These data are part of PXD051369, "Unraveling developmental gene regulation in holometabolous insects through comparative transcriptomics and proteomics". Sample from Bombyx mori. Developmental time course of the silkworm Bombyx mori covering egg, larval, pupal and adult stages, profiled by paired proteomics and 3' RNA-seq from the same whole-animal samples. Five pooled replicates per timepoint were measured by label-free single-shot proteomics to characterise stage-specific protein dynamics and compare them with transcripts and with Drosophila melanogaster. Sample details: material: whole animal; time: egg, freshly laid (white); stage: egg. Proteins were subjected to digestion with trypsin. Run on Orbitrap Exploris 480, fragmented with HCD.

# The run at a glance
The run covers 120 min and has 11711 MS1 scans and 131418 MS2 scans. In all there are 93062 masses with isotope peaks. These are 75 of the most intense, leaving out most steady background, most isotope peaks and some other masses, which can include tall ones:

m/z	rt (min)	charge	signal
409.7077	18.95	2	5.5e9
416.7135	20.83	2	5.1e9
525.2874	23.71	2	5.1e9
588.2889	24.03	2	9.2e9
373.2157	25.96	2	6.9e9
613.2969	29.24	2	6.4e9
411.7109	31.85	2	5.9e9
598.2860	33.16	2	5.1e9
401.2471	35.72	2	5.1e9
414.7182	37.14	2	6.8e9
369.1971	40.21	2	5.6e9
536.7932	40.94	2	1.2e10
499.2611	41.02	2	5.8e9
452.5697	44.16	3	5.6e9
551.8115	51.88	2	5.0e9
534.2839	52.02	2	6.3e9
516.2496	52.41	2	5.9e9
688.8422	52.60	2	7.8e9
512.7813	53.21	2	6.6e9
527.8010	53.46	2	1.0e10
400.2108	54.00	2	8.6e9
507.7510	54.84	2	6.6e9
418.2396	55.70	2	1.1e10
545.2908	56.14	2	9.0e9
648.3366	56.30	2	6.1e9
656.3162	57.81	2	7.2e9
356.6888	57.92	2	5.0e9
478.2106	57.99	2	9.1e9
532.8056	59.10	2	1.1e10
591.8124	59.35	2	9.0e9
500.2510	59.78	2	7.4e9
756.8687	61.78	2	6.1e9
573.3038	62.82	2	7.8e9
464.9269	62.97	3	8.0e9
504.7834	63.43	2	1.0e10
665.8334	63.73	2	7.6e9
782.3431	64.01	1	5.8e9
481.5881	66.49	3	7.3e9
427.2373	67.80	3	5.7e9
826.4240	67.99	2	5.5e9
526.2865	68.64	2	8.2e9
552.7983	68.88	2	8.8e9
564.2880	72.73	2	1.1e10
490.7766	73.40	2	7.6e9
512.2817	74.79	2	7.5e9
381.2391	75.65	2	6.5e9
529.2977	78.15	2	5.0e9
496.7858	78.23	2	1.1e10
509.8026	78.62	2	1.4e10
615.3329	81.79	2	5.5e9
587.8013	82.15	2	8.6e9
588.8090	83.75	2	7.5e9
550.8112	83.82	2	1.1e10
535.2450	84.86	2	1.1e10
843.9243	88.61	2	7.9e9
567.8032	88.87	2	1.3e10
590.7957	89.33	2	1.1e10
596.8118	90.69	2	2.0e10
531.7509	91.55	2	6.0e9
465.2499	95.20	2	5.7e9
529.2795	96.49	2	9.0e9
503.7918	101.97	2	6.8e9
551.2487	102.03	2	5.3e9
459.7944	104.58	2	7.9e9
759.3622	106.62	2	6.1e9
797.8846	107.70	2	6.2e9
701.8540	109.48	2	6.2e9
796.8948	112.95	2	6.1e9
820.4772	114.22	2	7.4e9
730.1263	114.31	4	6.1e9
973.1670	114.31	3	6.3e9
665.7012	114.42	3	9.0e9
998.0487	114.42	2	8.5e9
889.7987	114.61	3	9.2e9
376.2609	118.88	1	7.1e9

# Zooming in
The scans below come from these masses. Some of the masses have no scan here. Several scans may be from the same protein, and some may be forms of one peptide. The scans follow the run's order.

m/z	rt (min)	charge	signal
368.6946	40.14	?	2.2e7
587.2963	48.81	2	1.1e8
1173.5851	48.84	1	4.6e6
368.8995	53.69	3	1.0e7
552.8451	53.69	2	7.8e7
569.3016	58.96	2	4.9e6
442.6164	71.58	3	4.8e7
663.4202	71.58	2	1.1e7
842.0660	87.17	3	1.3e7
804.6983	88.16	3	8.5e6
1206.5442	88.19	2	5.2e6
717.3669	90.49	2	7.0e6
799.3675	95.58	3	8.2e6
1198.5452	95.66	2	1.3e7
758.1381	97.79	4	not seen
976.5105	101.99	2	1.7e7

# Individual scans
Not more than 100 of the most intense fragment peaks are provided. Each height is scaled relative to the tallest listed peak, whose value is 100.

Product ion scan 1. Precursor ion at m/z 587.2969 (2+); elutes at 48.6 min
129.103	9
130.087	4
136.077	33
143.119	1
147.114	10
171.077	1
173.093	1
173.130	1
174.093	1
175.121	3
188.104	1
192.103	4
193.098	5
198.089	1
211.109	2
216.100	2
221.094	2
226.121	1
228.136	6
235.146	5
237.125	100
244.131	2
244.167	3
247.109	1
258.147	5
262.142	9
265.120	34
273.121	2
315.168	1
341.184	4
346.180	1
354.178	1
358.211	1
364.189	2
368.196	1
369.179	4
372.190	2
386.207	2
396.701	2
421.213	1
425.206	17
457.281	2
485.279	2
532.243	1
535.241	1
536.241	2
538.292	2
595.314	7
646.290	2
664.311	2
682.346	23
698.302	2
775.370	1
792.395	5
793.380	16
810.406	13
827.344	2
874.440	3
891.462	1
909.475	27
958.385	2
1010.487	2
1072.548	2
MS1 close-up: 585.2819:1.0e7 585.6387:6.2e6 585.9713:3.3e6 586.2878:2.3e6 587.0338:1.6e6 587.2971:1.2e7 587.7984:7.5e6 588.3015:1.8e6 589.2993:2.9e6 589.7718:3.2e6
Peaks accounted for: 147.114 y1 +K; 262.142 y2 +D; 425.206 y3 +Y; 538.292 y4 +I; 595.314 y5 +G; 682.346 y6 +S; 810.406 y7 +Q; 909.475 y8 +V; 1072.548 y9 +Y; 265.120 b2 +TY; 364.189 b3 +V; 129.103 y1-H2O; 130.087 y1-NH3; 244.131 y2-H2O; 792.395 y7-H2O; 793.380 y7-NH3; 396.701 y7-H2O²⁺; 891.462 y8-H2O; 247.109 b2-H2O; 346.180 b3-H2O; 237.125 a2; 188.104 int QS-CO; 198.089 int QS-H2O; 216.100 int QS; 228.136 int VQ; 258.147 int SGI; 273.121 int QSG; 315.168 int VQS; 372.190 int VQSG; 386.207 int QSGI; 421.213 int SGIY; 136.077 Y immonium
Candidate: TYVQSGIYDK, 99%
Protein: Mitochondrial aldehyde dehydrogenase (692889, Q2F5Y9)

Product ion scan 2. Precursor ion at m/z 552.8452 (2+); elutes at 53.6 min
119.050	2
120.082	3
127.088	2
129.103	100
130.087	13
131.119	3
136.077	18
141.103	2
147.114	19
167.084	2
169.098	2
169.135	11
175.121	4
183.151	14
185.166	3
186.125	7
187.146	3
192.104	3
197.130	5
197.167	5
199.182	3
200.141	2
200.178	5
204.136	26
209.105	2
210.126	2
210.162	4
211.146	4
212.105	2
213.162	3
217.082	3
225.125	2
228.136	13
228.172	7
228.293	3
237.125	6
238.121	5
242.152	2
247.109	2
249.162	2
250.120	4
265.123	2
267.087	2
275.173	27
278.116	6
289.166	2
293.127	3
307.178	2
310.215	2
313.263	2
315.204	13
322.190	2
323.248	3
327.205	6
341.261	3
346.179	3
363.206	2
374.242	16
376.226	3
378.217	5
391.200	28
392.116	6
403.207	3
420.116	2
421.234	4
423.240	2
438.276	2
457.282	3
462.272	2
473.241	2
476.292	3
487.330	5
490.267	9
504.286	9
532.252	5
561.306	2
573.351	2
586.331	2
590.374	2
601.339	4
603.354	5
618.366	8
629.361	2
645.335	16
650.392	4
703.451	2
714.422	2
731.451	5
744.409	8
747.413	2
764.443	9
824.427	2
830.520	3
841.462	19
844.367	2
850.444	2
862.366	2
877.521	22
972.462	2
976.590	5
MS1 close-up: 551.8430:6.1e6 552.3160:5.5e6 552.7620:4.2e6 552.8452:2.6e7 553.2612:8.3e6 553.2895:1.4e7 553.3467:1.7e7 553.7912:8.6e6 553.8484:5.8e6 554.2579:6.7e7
Peaks accounted for: 147.114 y1 +K; 204.136 y2 +G; 275.173 y3 +A; 374.242 y4 +V; 487.330 y5 +I; 650.392 y6 +Y; 764.443 y7 +N; 877.521 y8 +L; 976.590 y9 +V; 228.172 b2 +KV; 341.261 b3 +L; 618.366 b5 +NY; 731.451 b6 +I; 830.520 b7 +V; 129.103 y1-H2O; 130.087 y1-NH3; 186.125 y2-H2O; 747.413 y7-NH3; 210.162 b2-H2O; 211.146 b2-NH3; 323.248 b3-H2O; 438.276 b4-NH3; 601.339 b5-NH3; 714.422 b6-NH3; 200.178 a2; 313.263 a3; 590.374 a5; 703.451 a6; 228.136 int VAG; 327.205 int VLN; 376.226 int YIV; 391.200 int LNY; 490.267 int VLNY; 504.286 int LNYI; 136.077 Y immonium
Candidate: KVLNYIVAGK, 99%
Protein: Mitochondrial aldehyde dehydrogenase (692889, Q2F5Y9)

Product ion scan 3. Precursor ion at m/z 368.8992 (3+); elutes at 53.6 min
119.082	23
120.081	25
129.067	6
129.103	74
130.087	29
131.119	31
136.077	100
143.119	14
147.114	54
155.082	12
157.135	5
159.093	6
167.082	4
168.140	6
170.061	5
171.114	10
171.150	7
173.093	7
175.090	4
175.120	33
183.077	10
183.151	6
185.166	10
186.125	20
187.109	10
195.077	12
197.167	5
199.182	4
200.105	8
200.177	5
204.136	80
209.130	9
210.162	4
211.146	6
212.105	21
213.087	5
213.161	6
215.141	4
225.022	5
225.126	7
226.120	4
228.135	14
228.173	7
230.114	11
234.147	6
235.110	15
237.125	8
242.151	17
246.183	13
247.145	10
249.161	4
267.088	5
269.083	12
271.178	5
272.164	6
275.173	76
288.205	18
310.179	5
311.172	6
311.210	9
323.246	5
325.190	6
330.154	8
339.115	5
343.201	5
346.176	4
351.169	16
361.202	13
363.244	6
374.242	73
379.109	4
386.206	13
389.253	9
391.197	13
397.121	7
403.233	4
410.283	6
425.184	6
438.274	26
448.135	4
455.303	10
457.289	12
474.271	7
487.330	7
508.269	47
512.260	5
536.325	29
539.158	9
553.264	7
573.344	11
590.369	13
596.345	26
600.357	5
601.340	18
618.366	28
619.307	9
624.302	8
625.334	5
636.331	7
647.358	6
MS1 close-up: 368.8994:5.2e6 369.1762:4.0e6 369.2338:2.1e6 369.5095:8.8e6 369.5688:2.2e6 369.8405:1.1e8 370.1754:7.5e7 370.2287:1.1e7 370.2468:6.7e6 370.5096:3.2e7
The same neutral mass as scan 2, in a different charge state and at about the same time. Shared peaks include that scan's b2, b5, y1, y2, y3, y4 and y5.
Peaks accounted for: 147.114 y1 +K; 204.136 y2 +G; 275.173 y3 +A; 374.242 y4 +V; 487.330 y5 +I; 228.173 b2 +KV; 455.303 b4 +LN; 618.366 b5 +Y; 129.103 y1-H2O; 130.087 y1-NH3; 186.125 y2-H2O; 187.109 y2-NH3; 210.162 b2-H2O; 211.146 b2-NH3; 323.246 b3-H2O; 438.274 b4-NH3; 600.357 b5-H2O; 601.340 b5-NH3; 200.177 a2; 590.369 a5; 228.135 int VAG; 136.077 Y immonium
Candidate: KVLNYIVAGK, 99%
Protein: Mitochondrial aldehyde dehydrogenase (692889, Q2F5Y9)

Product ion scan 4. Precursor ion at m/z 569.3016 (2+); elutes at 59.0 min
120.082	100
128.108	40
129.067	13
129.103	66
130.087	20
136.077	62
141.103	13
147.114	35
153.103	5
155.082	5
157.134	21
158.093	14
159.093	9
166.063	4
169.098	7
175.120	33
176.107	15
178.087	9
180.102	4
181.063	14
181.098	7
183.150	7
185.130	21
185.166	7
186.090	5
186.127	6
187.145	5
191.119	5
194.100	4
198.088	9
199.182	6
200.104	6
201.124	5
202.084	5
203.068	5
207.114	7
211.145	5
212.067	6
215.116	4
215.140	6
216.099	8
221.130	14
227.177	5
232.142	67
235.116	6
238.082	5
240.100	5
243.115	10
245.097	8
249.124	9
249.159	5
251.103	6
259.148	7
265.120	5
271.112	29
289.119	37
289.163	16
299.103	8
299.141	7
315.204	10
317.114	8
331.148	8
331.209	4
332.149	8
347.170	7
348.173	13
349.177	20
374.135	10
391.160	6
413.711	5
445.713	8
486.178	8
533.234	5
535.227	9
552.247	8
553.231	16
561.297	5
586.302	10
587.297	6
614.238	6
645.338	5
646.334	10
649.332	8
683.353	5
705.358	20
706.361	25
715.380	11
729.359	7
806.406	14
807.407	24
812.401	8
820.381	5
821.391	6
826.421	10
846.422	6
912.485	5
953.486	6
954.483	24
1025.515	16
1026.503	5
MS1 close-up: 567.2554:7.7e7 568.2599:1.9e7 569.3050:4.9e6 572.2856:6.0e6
Peaks accounted for: 175.120 y1 +R; 232.142 y2 +G; 331.209 y3 +V; 561.297 y5 +TE; 705.358 y7 +GS; 806.406 y8 +T; 185.130 b2 +IA; 158.093 y1-NH3; 215.116 y2-NH3; 157.134 a2; 120.082 F immonium
Candidate: IAFTGSTEVGR, 99%
Protein: Mitochondrial aldehyde dehydrogenase (692889, Q2F5Y9)

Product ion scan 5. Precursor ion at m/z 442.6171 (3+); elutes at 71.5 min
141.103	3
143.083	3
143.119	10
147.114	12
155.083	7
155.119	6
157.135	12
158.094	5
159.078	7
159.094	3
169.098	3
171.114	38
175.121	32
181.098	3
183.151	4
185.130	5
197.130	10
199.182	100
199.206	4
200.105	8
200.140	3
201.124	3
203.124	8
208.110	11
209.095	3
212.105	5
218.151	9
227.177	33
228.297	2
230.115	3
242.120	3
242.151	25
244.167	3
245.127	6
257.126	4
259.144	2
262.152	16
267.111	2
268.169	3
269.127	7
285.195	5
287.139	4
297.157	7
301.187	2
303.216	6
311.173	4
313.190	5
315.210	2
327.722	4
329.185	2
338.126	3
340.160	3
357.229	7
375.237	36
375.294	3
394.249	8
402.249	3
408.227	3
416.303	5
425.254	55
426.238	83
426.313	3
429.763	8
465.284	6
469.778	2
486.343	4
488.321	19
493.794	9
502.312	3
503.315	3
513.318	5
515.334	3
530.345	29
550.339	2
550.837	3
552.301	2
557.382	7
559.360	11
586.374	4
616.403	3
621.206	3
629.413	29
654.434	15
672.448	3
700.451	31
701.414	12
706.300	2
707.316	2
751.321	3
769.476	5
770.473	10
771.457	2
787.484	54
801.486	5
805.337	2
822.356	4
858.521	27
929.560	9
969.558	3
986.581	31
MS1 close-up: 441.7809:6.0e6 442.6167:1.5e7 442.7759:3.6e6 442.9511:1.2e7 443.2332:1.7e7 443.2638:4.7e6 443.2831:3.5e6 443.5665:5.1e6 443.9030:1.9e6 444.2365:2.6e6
Peaks accounted for: 175.121 y1 +R; 303.216 y2 +K; 416.303 y3 +L; 530.345 y4 +N; 629.413 y5 +V; 315.210 y5²⁺; 700.451 y6 +A; 787.484 y7 +S; 394.249 y7²⁺; 858.521 y8 +A; 429.763 y8²⁺; 929.560 y9 +A; 465.284 y9²⁺; 986.581 y10 +G; 493.794 y10²⁺; 550.339 y11²⁺ +L; 227.177 b2 +II; 158.094 y1-NH3; 200.140 y3-NH3²⁺; 513.318 y4-NH3; 769.476 y7-H2O; 969.558 y10-NH3; 199.182 a2; 143.083 int AA; 143.119 int LG-CO; 159.078 int AS; 171.114 int LG; 200.105 int GAA; 212.105 int AAS-H2O; 230.115 int AAS; 242.151 int LGA; 287.139 int GAAS; 313.190 int LGAA; 329.185 int ASAV
Candidate: IILGAASAVNLKR, 99%
Protein: Mitochondrial aldehyde dehydrogenase (692889, Q2F5Y9)

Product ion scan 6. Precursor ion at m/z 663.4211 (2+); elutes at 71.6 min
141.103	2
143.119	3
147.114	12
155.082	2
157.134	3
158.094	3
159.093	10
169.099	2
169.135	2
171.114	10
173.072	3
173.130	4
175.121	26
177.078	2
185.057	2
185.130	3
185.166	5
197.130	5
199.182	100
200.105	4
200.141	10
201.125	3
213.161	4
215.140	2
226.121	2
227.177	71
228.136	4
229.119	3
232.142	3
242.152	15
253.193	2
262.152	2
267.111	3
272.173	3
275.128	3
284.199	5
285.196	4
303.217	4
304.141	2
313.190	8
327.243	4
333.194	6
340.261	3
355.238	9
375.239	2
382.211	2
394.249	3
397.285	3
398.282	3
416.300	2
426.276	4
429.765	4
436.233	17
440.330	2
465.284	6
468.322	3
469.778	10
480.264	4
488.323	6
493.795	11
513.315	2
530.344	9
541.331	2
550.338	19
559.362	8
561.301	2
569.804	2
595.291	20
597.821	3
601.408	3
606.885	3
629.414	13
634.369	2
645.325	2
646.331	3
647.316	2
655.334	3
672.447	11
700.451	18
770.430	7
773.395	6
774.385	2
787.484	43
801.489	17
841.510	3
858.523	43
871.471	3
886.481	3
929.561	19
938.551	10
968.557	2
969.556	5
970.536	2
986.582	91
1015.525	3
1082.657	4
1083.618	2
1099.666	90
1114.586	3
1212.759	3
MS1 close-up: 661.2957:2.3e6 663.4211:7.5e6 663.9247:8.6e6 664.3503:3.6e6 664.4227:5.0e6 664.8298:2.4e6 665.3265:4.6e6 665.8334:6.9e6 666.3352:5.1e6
Same neutral mass as scan 5, at another charge and at about the same time. The peaks in common include scan 5's y7²⁺, y8, y8²⁺, y9, y9²⁺, y10, y10²⁺ and y11²⁺.
Peaks accounted for: 175.121 y1 +R; 303.217 y2 +K; 416.300 y3 +L; 530.344 y4 +N; 629.414 y5 +V; 700.451 y6 +A; 787.484 y7 +S; 394.249 y7²⁺; 858.523 y8 +A; 429.765 y8²⁺; 929.561 y9 +A; 465.284 y9²⁺; 986.582 y10 +G; 493.795 y10²⁺; 1099.666 y11 +L; 550.338 y11²⁺; 1212.759 y12 +I; 606.885 y12²⁺; 227.177 b2 +II; 340.261 b3 +L; 397.285 b4 +G; 468.322 b5 +A; 158.094 y1-NH3; 513.315 y4-NH3; 969.556 y10-NH3; 541.331 y11-H2O²⁺; 199.182 a2; 440.330 a5; 143.119 int LG-CO; 171.114 int LG; 200.105 int GAA; 200.141 int NL-CO; 228.136 int NL; 242.152 int LGA; 284.199 int ILG; 313.190 int LGAA; 355.238 int ILGA
Candidate: IILGAASAVNLKR, 99%
Protein: Mitochondrial aldehyde dehydrogenase (692889, Q2F5Y9)

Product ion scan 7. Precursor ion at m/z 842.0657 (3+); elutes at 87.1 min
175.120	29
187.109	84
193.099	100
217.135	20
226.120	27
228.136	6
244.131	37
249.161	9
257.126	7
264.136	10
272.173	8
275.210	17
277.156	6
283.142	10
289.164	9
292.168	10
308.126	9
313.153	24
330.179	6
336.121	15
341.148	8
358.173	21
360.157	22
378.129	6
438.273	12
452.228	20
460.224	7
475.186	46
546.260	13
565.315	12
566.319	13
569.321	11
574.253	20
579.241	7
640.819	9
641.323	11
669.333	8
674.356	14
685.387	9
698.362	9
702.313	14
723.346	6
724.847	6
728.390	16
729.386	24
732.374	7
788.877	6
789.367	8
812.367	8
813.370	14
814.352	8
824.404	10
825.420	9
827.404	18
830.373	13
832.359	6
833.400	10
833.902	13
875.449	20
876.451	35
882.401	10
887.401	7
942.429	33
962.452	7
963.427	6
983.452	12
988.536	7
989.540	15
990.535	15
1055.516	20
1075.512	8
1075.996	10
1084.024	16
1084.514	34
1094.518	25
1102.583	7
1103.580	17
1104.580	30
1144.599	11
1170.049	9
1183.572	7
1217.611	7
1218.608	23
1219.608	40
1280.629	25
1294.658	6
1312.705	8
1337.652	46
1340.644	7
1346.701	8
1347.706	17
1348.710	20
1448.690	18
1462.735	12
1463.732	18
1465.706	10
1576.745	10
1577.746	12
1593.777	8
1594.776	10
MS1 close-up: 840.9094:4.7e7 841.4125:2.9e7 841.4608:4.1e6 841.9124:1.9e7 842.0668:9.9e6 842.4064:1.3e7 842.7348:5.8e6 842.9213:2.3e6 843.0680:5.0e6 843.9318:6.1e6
Peaks accounted for: 275.210 y2 +KK; 438.273 y3 +Y; 569.321 y4 +M; 698.362 y5 +E; 827.404 y6 +E; 942.429 y7 +D; 1055.516 y8 +I; 1183.572 y9 +Q; 1280.629 y10 +P; 640.819 y10²⁺; 1337.652 y11 +G; 669.333 y11²⁺; 1465.706 y12 +Q; 1593.777 y13 +Q; 1084.024 y18²⁺; 187.109 b2 +SV; 244.131 b3 +G; 358.173 b4 +N; 832.359 b8; 1448.690 y12-NH3; 724.847 y12-NH3²⁺; 1576.745 y13-NH3; 788.877 y13-NH3²⁺; 1075.512 y18-NH3²⁺; 226.120 b3-H2O; 341.148 b4-NH3; 814.352 b8-H2O; 330.179 a4; 283.142 int QGP; 360.157 int PFD; 475.186 int PFDD; 574.253 int PFDDV; 702.313 int PFDDVQ; 641.323 y10²⁺ M+1; 1577.746 y13-NH3 M+1; 1594.776 y13 M+1
Candidate: SVGNPFDDVQQGPQIDEEMYKK, 99%
Protein: Mitochondrial aldehyde dehydrogenase (692889, Q2F5Y9)

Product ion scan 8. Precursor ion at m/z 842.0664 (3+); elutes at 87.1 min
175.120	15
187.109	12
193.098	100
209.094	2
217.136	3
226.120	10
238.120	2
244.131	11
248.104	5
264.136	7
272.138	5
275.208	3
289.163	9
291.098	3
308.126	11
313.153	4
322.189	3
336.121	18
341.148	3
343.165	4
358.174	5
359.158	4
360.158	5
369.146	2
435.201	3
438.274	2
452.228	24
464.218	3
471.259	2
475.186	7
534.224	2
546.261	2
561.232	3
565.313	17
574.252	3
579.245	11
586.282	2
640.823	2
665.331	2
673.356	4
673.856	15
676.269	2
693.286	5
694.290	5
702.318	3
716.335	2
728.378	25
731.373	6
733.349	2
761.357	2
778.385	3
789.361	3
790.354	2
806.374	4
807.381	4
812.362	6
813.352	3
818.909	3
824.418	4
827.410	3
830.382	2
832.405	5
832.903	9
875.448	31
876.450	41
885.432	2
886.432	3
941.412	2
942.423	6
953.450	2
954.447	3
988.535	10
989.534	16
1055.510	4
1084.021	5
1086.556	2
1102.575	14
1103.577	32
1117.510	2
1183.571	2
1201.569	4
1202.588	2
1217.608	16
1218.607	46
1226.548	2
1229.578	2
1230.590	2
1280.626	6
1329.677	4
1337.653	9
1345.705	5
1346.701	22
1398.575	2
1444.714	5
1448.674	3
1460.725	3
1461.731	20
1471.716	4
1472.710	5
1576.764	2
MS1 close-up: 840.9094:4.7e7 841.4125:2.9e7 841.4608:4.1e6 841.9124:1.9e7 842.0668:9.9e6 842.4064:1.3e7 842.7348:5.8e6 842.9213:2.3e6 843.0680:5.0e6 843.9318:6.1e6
Same precursor as scan 7 and at about the same time. Shared peaks include scan 7's y6, y7, y8, y9, y10, y10²⁺, y11 and y18²⁺.
Peaks accounted for: 275.208 y2 +KK; 438.274 y3 +Y; 827.410 y6 +EEM; 942.423 y7 +D; 1055.510 y8 +I; 1183.571 y9 +Q; 1280.626 y10 +P; 640.823 y10²⁺; 1337.653 y11 +G; 733.349 y12²⁺ +Q; 1084.021 y18²⁺; 187.109 b2 +SV; 244.131 b3 +G; 358.174 b4 +N; 1448.674 y12-NH3; 1576.764 y13-NH3; 953.450 y16-NH3²⁺; 226.120 b3-H2O; 341.148 b4-NH3; 1226.548 b12-H2O
Candidate: SVGNPFDDVQQGPQIDEEMYKK, 90%
Protein: Mitochondrial aldehyde dehydrogenase (692889, Q2F5Y9)

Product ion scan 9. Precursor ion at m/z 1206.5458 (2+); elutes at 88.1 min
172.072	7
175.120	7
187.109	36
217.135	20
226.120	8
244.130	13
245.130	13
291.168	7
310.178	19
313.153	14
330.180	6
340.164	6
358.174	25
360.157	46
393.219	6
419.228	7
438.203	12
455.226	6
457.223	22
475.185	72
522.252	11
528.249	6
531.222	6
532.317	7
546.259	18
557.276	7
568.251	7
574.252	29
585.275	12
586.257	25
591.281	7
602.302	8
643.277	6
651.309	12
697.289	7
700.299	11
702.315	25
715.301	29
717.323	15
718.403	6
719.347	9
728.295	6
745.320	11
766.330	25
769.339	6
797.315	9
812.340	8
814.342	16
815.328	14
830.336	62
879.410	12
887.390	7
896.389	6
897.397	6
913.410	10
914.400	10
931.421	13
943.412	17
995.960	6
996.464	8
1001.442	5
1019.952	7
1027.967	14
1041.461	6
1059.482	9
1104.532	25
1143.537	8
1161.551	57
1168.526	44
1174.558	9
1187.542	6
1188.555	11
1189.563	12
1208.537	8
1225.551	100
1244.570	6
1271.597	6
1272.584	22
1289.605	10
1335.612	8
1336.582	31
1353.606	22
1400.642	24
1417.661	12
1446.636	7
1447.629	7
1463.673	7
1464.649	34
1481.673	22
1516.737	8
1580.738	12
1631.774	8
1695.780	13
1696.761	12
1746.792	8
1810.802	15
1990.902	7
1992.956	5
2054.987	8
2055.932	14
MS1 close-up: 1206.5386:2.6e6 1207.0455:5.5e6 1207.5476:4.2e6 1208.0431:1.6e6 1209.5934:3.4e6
Compared with scan 7, the neutral mass is about 112.10 Da lighter. The peaks in common include that scan's b2, b3 and b4. Shifted by that mass: that scan's y5 to 586.257 (y4 here), y6 to 715.301 (y5 here), y7 to 830.336 (y6 here), y8 to 943.412 (y7 here), y10 to 1168.526 (y9 here).
Peaks accounted for: 310.178 y2 +YK; 586.257 y4 +EM[Oxidation]; 715.301 y5 +E; 830.336 y6 +D; 943.412 y7 +I; 1168.526 y9 +PQ; 1225.551 y10 +G; 1353.606 y11 +Q; 1481.673 y12 +Q; 1580.738 y13 +V; 1695.780 y14 +D; 1810.802 y15 +D; 1027.967 y17²⁺ +PF; 187.109 b2 +SV; 244.130 b3 +G; 358.174 b4 +N; 455.226 b5 +P; 602.302 b6 +F; 717.323 b7 +D; 931.421 b9 +DV; 1059.482 b10 +Q; 1187.542 b11 +Q; 1244.570 b12 +G; 393.219 y3-CH4SO; 568.251 y4-H2O; 697.289 y5-H2O; 766.330 y6-CH4SO; 879.410 y7-CH4SO; 1104.532 y9-CH4SO; 1161.551 y10-CH4SO; 1289.605 y11-CH4SO; 1335.612 y11-H2O; 1336.582 y11-NH3; 1417.661 y12-CH4SO; 1464.649 y12-NH3; 1516.737 y13-CH4SO; 1631.774 y14-CH4SO; 1746.792 y15-CH4SO; 897.397 y15-NH3²⁺; 995.960 y17-CH4SO²⁺; 226.120 b3-H2O; 340.164 b4-H2O; 438.203 b5-NH3; 585.275 b6-NH3; 700.299 b7-NH3; 814.342 b8-H2O; 815.328 b8-NH3; 913.410 b9-H2O; 914.400 b9-NH3; 1041.461 b10-H2O; 330.180 a4; 172.072 int GN; 217.135 int PF-CO; 245.130 int PF; 360.157 int PFD; 475.185 int PFDD; 574.252 int PFDDV; 702.315 int PFDDVQ; 996.464 y17-CH4SO²⁺ M+1
Candidate: SVGNPFDDVQQGPQIDEEM[Oxidation]YK, 99%
Protein: Mitochondrial aldehyde dehydrogenase (692889, Q2F5Y9)

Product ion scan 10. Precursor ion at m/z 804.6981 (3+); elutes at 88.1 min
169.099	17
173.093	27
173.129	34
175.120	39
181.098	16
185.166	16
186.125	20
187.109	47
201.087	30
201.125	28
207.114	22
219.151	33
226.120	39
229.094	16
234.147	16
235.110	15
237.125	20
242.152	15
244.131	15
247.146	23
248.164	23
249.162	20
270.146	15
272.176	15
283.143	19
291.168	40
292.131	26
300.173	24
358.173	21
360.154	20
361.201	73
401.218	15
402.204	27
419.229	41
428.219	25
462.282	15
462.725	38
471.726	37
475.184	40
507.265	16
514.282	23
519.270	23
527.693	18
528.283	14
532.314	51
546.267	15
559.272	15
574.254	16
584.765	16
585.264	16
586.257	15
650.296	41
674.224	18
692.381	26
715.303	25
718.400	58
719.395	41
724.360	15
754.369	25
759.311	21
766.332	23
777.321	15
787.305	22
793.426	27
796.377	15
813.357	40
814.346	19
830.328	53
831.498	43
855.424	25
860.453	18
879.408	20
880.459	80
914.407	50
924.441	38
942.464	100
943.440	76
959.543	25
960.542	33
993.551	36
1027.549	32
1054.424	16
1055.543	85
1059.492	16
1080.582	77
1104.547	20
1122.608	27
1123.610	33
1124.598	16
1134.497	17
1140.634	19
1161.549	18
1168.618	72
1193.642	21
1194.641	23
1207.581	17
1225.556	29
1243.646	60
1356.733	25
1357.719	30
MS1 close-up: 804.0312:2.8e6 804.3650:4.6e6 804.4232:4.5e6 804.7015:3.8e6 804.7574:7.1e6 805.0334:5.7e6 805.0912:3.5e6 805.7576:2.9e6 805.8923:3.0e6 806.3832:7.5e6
Same neutral mass as scan 9, at another charge and at about the same time. Shared peaks include that scan's b2, b3, b4, b10, y4, y5, y6 and y10.
Peaks accounted for: 586.257 y4; 715.303 y5 +E; 830.328 y6 +D; 584.765 y9²⁺ +PQI; 1225.556 y10 +G; 187.109 b2 +SV; 244.131 b3 +G; 358.173 b4 +N; 1059.492 b10; 766.332 y6-CH4SO; 1161.549 y10-CH4SO; 169.099 b2-H2O; 226.120 b3-H2O; 585.264 b6-NH3; 814.346 b8-H2O; 914.407 b9-NH3
Candidate: SVGNPFDDVQQGPQIDEEM[Oxidation]YK, 90%
Protein: Mitochondrial aldehyde dehydrogenase (692889, Q2F5Y9)

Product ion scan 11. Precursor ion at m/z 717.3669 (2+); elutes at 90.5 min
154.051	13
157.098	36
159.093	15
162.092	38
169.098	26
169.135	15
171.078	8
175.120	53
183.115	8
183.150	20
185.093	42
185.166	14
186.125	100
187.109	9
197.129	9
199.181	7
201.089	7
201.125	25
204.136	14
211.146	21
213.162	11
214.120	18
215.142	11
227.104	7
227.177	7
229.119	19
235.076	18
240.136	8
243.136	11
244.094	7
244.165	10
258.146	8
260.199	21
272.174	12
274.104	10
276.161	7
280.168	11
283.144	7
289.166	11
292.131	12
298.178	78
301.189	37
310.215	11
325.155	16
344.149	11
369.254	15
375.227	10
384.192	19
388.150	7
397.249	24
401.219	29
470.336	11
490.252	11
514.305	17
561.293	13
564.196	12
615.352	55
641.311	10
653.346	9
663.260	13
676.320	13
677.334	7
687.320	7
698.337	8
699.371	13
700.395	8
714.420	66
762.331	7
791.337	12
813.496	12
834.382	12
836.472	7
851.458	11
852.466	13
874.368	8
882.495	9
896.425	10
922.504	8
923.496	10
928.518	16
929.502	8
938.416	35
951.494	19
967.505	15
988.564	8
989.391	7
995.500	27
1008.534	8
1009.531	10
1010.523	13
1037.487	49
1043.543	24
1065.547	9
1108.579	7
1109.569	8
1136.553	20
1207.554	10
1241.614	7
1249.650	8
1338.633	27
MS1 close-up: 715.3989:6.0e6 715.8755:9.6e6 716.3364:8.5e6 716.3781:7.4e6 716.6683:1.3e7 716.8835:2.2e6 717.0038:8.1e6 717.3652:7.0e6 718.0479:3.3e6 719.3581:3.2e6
Peaks accounted for: 276.161 y2 +EK; 375.227 y3 +V; 490.252 y4 +D; 561.293 y5 +A; 676.320 y6 +D; 938.416 y8 +FN[Deamidated]; 1037.487 y9 +V; 1136.553 y10 +V; 1249.650 y11 +L; 185.093 b2 +SP; 298.178 b3 +L; 397.249 b4 +V; 258.146 y2-H2O; 280.168 b3-H2O; 157.098 a2; 369.254 a4; 310.215 int PLV; 344.149 int DVE
Candidate: SPLVVFN[Deamidated]DADVEK, 99%
Protein: Mitochondrial aldehyde dehydrogenase (692889, Q2F5Y9)

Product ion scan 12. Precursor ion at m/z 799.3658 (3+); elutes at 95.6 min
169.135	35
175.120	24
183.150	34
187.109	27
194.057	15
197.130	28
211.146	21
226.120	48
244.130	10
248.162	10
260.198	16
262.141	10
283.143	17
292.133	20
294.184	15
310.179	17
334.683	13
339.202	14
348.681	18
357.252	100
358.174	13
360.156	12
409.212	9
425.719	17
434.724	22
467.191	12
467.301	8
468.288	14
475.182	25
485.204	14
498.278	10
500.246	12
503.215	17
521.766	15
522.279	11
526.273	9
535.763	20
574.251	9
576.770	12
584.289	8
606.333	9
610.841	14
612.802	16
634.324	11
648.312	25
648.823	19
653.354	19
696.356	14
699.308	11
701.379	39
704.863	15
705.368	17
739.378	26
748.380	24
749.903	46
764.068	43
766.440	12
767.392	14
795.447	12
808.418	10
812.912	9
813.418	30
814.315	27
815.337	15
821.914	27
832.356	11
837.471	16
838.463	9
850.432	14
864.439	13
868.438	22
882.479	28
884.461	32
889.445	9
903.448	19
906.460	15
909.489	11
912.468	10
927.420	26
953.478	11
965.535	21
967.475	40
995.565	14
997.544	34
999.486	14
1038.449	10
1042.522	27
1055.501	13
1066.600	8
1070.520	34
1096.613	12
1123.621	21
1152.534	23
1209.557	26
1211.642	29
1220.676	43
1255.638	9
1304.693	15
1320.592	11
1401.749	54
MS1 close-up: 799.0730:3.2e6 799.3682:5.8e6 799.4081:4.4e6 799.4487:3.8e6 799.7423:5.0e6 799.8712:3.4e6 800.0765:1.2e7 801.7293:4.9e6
Relative to scan 10, the neutral mass is about 16.00 Da lighter. Recurring here: that scan's b2, b3 and b4. Shifted by that mass, divided by the ion's charge: that scan's y5 to 699.308, y9²⁺ to 576.770, y10 to 1209.557.
Peaks accounted for: 310.179 y2 +YK; 699.308 y5 +EEM; 927.420 y7 +ID; 1152.534 y9 +PQ; 576.770 y9²⁺; 1209.557 y10 +G; 187.109 b2 +SV; 244.130 b3 +G; 358.174 b4 +N; 832.356 b8; 1038.449 y8-NH3; 1320.592 y11-NH3; 226.120 b3-H2O; 584.289 b6-H2O
Candidate: SVGNPFDDVQQGPQIDEEMYK, 90%
Protein: Mitochondrial aldehyde dehydrogenase (692889, Q2F5Y9)

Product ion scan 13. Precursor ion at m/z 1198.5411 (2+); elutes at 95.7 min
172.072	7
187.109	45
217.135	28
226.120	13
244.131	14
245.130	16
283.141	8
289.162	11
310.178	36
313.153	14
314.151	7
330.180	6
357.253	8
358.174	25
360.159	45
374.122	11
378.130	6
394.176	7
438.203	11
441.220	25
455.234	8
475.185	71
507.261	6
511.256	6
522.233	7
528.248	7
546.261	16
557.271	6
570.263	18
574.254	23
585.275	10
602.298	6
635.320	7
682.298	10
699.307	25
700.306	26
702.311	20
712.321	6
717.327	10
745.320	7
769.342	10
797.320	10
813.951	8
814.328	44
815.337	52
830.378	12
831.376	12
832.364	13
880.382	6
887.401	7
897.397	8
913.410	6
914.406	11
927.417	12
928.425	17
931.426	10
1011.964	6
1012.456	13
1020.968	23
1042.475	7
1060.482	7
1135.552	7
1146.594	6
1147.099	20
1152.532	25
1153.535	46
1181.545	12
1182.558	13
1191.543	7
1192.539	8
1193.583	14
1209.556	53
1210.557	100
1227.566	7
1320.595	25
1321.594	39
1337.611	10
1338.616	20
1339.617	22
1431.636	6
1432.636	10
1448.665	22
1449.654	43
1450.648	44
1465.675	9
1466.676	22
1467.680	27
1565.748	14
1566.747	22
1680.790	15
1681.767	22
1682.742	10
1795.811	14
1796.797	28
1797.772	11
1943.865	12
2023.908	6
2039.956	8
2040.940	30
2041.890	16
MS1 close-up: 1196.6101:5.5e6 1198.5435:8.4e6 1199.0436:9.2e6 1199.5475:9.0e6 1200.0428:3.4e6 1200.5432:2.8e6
Same neutral mass as scan 12, in a different charge state and at about the same time. Recurring here: that scan's b2, b3, b4, y2, y5, y7, y9 and y10.
Peaks accounted for: 310.178 y2 +YK; 441.220 y3 +M; 570.263 y4 +E; 699.307 y5 +E; 814.328 y6 +D; 927.417 y7 +I; 1152.532 y9 +PQ; 1209.556 y10 +G; 1337.611 y11 +Q; 1465.675 y12 +Q; 187.109 b2 +SV; 244.131 b3 +G; 358.174 b4 +N; 602.298 b6 +PF; 717.327 b7 +D; 931.426 b9 +DV; 1191.543 y10-H2O; 1320.595 y11-NH3; 831.376 y14-H2O²⁺; 226.120 b3-H2O; 438.203 b5-NH3; 585.275 b6-NH3; 913.410 b9-H2O; 1565.748 b15-NH3; 330.180 a4; 283.141 int QGP; 360.159 int PFD; 374.122 int DEE; 378.130 int FDD; 475.185 int PFDD; 574.254 int PFDDV; 702.311 int PFDDVQ; 712.321 int PQIDEE; 1192.539 y10-H2O M+1; 1321.594 y11-NH3 M+1; 1566.747 b15-NH3 M+1
Candidate: SVGNPFDDVQQGPQIDEEMYK, 99%
Protein: Mitochondrial aldehyde dehydrogenase (692889, Q2F5Y9)

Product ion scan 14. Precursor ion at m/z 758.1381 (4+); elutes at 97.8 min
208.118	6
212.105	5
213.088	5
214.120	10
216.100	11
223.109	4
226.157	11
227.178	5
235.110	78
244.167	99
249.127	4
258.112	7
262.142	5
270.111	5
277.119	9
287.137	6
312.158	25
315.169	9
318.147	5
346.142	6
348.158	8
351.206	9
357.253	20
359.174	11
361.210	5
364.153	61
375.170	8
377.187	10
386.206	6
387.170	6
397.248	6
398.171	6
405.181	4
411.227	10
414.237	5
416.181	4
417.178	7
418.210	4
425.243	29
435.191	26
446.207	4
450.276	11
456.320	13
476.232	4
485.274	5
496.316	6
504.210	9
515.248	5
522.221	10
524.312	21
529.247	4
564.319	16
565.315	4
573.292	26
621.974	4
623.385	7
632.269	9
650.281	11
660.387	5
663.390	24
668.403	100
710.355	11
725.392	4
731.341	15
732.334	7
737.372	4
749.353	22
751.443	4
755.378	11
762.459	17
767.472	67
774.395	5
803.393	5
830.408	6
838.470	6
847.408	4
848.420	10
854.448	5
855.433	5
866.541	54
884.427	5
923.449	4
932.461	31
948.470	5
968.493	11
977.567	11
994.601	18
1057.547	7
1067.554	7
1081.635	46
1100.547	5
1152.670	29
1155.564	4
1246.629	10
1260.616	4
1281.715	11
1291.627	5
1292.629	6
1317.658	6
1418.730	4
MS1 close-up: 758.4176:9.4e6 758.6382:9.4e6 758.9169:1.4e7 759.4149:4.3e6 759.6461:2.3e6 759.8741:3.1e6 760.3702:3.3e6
Peaks accounted for: 262.142 y2 +DK; 361.210 y3 +V; 476.232 y4 +D; 573.292 y5 +P; 710.355 y6 +H; 847.408 y7 +H; 948.470 y8 +T; 1246.629 y12; 1317.658 y13 +A; 1418.730 y14 +T; 855.433 y17²⁺ +YGA; 932.461 y19²⁺ +PG; 621.974 y19³⁺; 258.112 b3 +EAG; 405.181 b4 +F; 755.378 b8; 854.448 b9 +V; 968.493 b10 +N; 1067.554 b11 +V; 923.449 y19-H2O²⁺; 387.170 b4-H2O; 737.372 b8-H2O; 377.187 a4
Candidate: EAGFPPGVVNVVPGYGATAGGALTHHPDVDK, 90%
Protein: Mitochondrial aldehyde dehydrogenase (692889, Q2F5Y9)

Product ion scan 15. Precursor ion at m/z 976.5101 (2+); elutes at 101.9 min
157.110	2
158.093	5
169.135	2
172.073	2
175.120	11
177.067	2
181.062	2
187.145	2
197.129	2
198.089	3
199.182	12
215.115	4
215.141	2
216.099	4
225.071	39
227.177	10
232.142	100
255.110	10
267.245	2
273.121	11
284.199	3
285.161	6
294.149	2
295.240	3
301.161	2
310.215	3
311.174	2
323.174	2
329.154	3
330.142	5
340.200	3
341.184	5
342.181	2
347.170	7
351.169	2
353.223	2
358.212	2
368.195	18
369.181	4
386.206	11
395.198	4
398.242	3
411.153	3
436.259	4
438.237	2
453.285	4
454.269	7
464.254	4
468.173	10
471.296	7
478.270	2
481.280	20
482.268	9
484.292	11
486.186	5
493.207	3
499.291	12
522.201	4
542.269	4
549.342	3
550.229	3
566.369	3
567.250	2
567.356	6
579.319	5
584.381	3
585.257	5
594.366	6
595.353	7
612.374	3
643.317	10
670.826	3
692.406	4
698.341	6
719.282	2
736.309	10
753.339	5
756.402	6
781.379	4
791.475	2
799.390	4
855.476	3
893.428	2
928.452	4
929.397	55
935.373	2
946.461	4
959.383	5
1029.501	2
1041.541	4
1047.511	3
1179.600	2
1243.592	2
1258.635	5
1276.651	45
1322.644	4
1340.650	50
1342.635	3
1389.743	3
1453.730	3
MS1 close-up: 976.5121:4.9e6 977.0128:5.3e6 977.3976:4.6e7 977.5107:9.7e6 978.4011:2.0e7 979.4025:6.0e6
Peaks accounted for: 294.149 y2 +M[Oxidation]K; 395.198 y3 +T; 542.269 y4 +F; 643.317 y5 +T; 756.402 y6 +L; 855.476 y7 +V; 1041.541 y9 +GE; 1243.592 y11 +SD; 1340.650 y12 +P; 670.826 y12²⁺; 1453.730 y13 +I; 227.177 b2 +IL; 284.199 b3 +G; 398.242 b4 +N; 499.291 b5 +T; 612.374 b6 +I; 478.270 y4-CH4SO; 579.319 y5-CH4SO; 791.475 y7-CH4SO; 1276.651 y12-CH4SO; 1322.644 y12-H2O; 1389.743 y13-CH4SO; 481.280 b5-H2O; 482.268 b5-NH3; 594.366 b6-H2O; 595.353 b6-NH3; 692.406 b7-NH3; 1179.600 b12-NH3; 199.182 a2; 471.296 a5; 584.381 a6; 255.110 int GNT-H2O; 273.121 int GNT; 386.206 int LGNT; 486.186 int PSDGE; 585.257 int PSDGEV
Candidate: ILGNTIPSDGEVLTFTM[Oxidation]K, 99%
Protein: Mitochondrial aldehyde dehydrogenase (692889, Q2F5Y9)

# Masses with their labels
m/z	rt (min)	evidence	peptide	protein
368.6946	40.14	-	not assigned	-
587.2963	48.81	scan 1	TYVQSGIYDK	Mitochondrial aldehyde dehydrogenase (Q2F5Y9)
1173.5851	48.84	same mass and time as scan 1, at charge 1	TYVQSGIYDK	Mitochondrial aldehyde dehydrogenase (Q2F5Y9)
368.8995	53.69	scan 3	KVLNYIVAGK	Mitochondrial aldehyde dehydrogenase (Q2F5Y9)
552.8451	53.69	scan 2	KVLNYIVAGK	Mitochondrial aldehyde dehydrogenase (Q2F5Y9)
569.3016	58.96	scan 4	IAFTGSTEVGR	Mitochondrial aldehyde dehydrogenase (Q2F5Y9)
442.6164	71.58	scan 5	IILGAASAVNLKR	Mitochondrial aldehyde dehydrogenase (Q2F5Y9)
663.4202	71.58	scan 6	IILGAASAVNLKR	Mitochondrial aldehyde dehydrogenase (Q2F5Y9)
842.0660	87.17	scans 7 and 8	SVGNPFDDVQQGPQIDEEMYKK	Mitochondrial aldehyde dehydrogenase (Q2F5Y9)
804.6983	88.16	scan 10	SVGNPFDDVQQGPQIDEEM[Oxidation]YK	Mitochondrial aldehyde dehydrogenase (Q2F5Y9)
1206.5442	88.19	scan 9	SVGNPFDDVQQGPQIDEEM[Oxidation]YK	Mitochondrial aldehyde dehydrogenase (Q2F5Y9)
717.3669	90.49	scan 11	SPLVVFN[Deamidated]DADVEK	Mitochondrial aldehyde dehydrogenase (Q2F5Y9)
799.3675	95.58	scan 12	SVGNPFDDVQQGPQIDEEMYK	Mitochondrial aldehyde dehydrogenase (Q2F5Y9)
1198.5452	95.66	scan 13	SVGNPFDDVQQGPQIDEEMYK	Mitochondrial aldehyde dehydrogenase (Q2F5Y9)
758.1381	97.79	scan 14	EAGFPPGVVNVVPGYGATAGGALTHHPDVDK	Mitochondrial aldehyde dehydrogenase (Q2F5Y9)
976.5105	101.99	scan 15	ILGNTIPSDGEVLTFTM[Oxidation]K	Mitochondrial aldehyde dehydrogenase (Q2F5Y9)

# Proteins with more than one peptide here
- Scans 1, 2, 3, 4, 5, 6, 7, 8, 9, 10, 11, 12, 13, 14 and 15: 9 peptides of Mitochondrial aldehyde dehydrogenase (692889, Q2F5Y9). These scans cover residues 127-144, 198-252, 261-273, 296-305 and 318-348 of its 488 residues.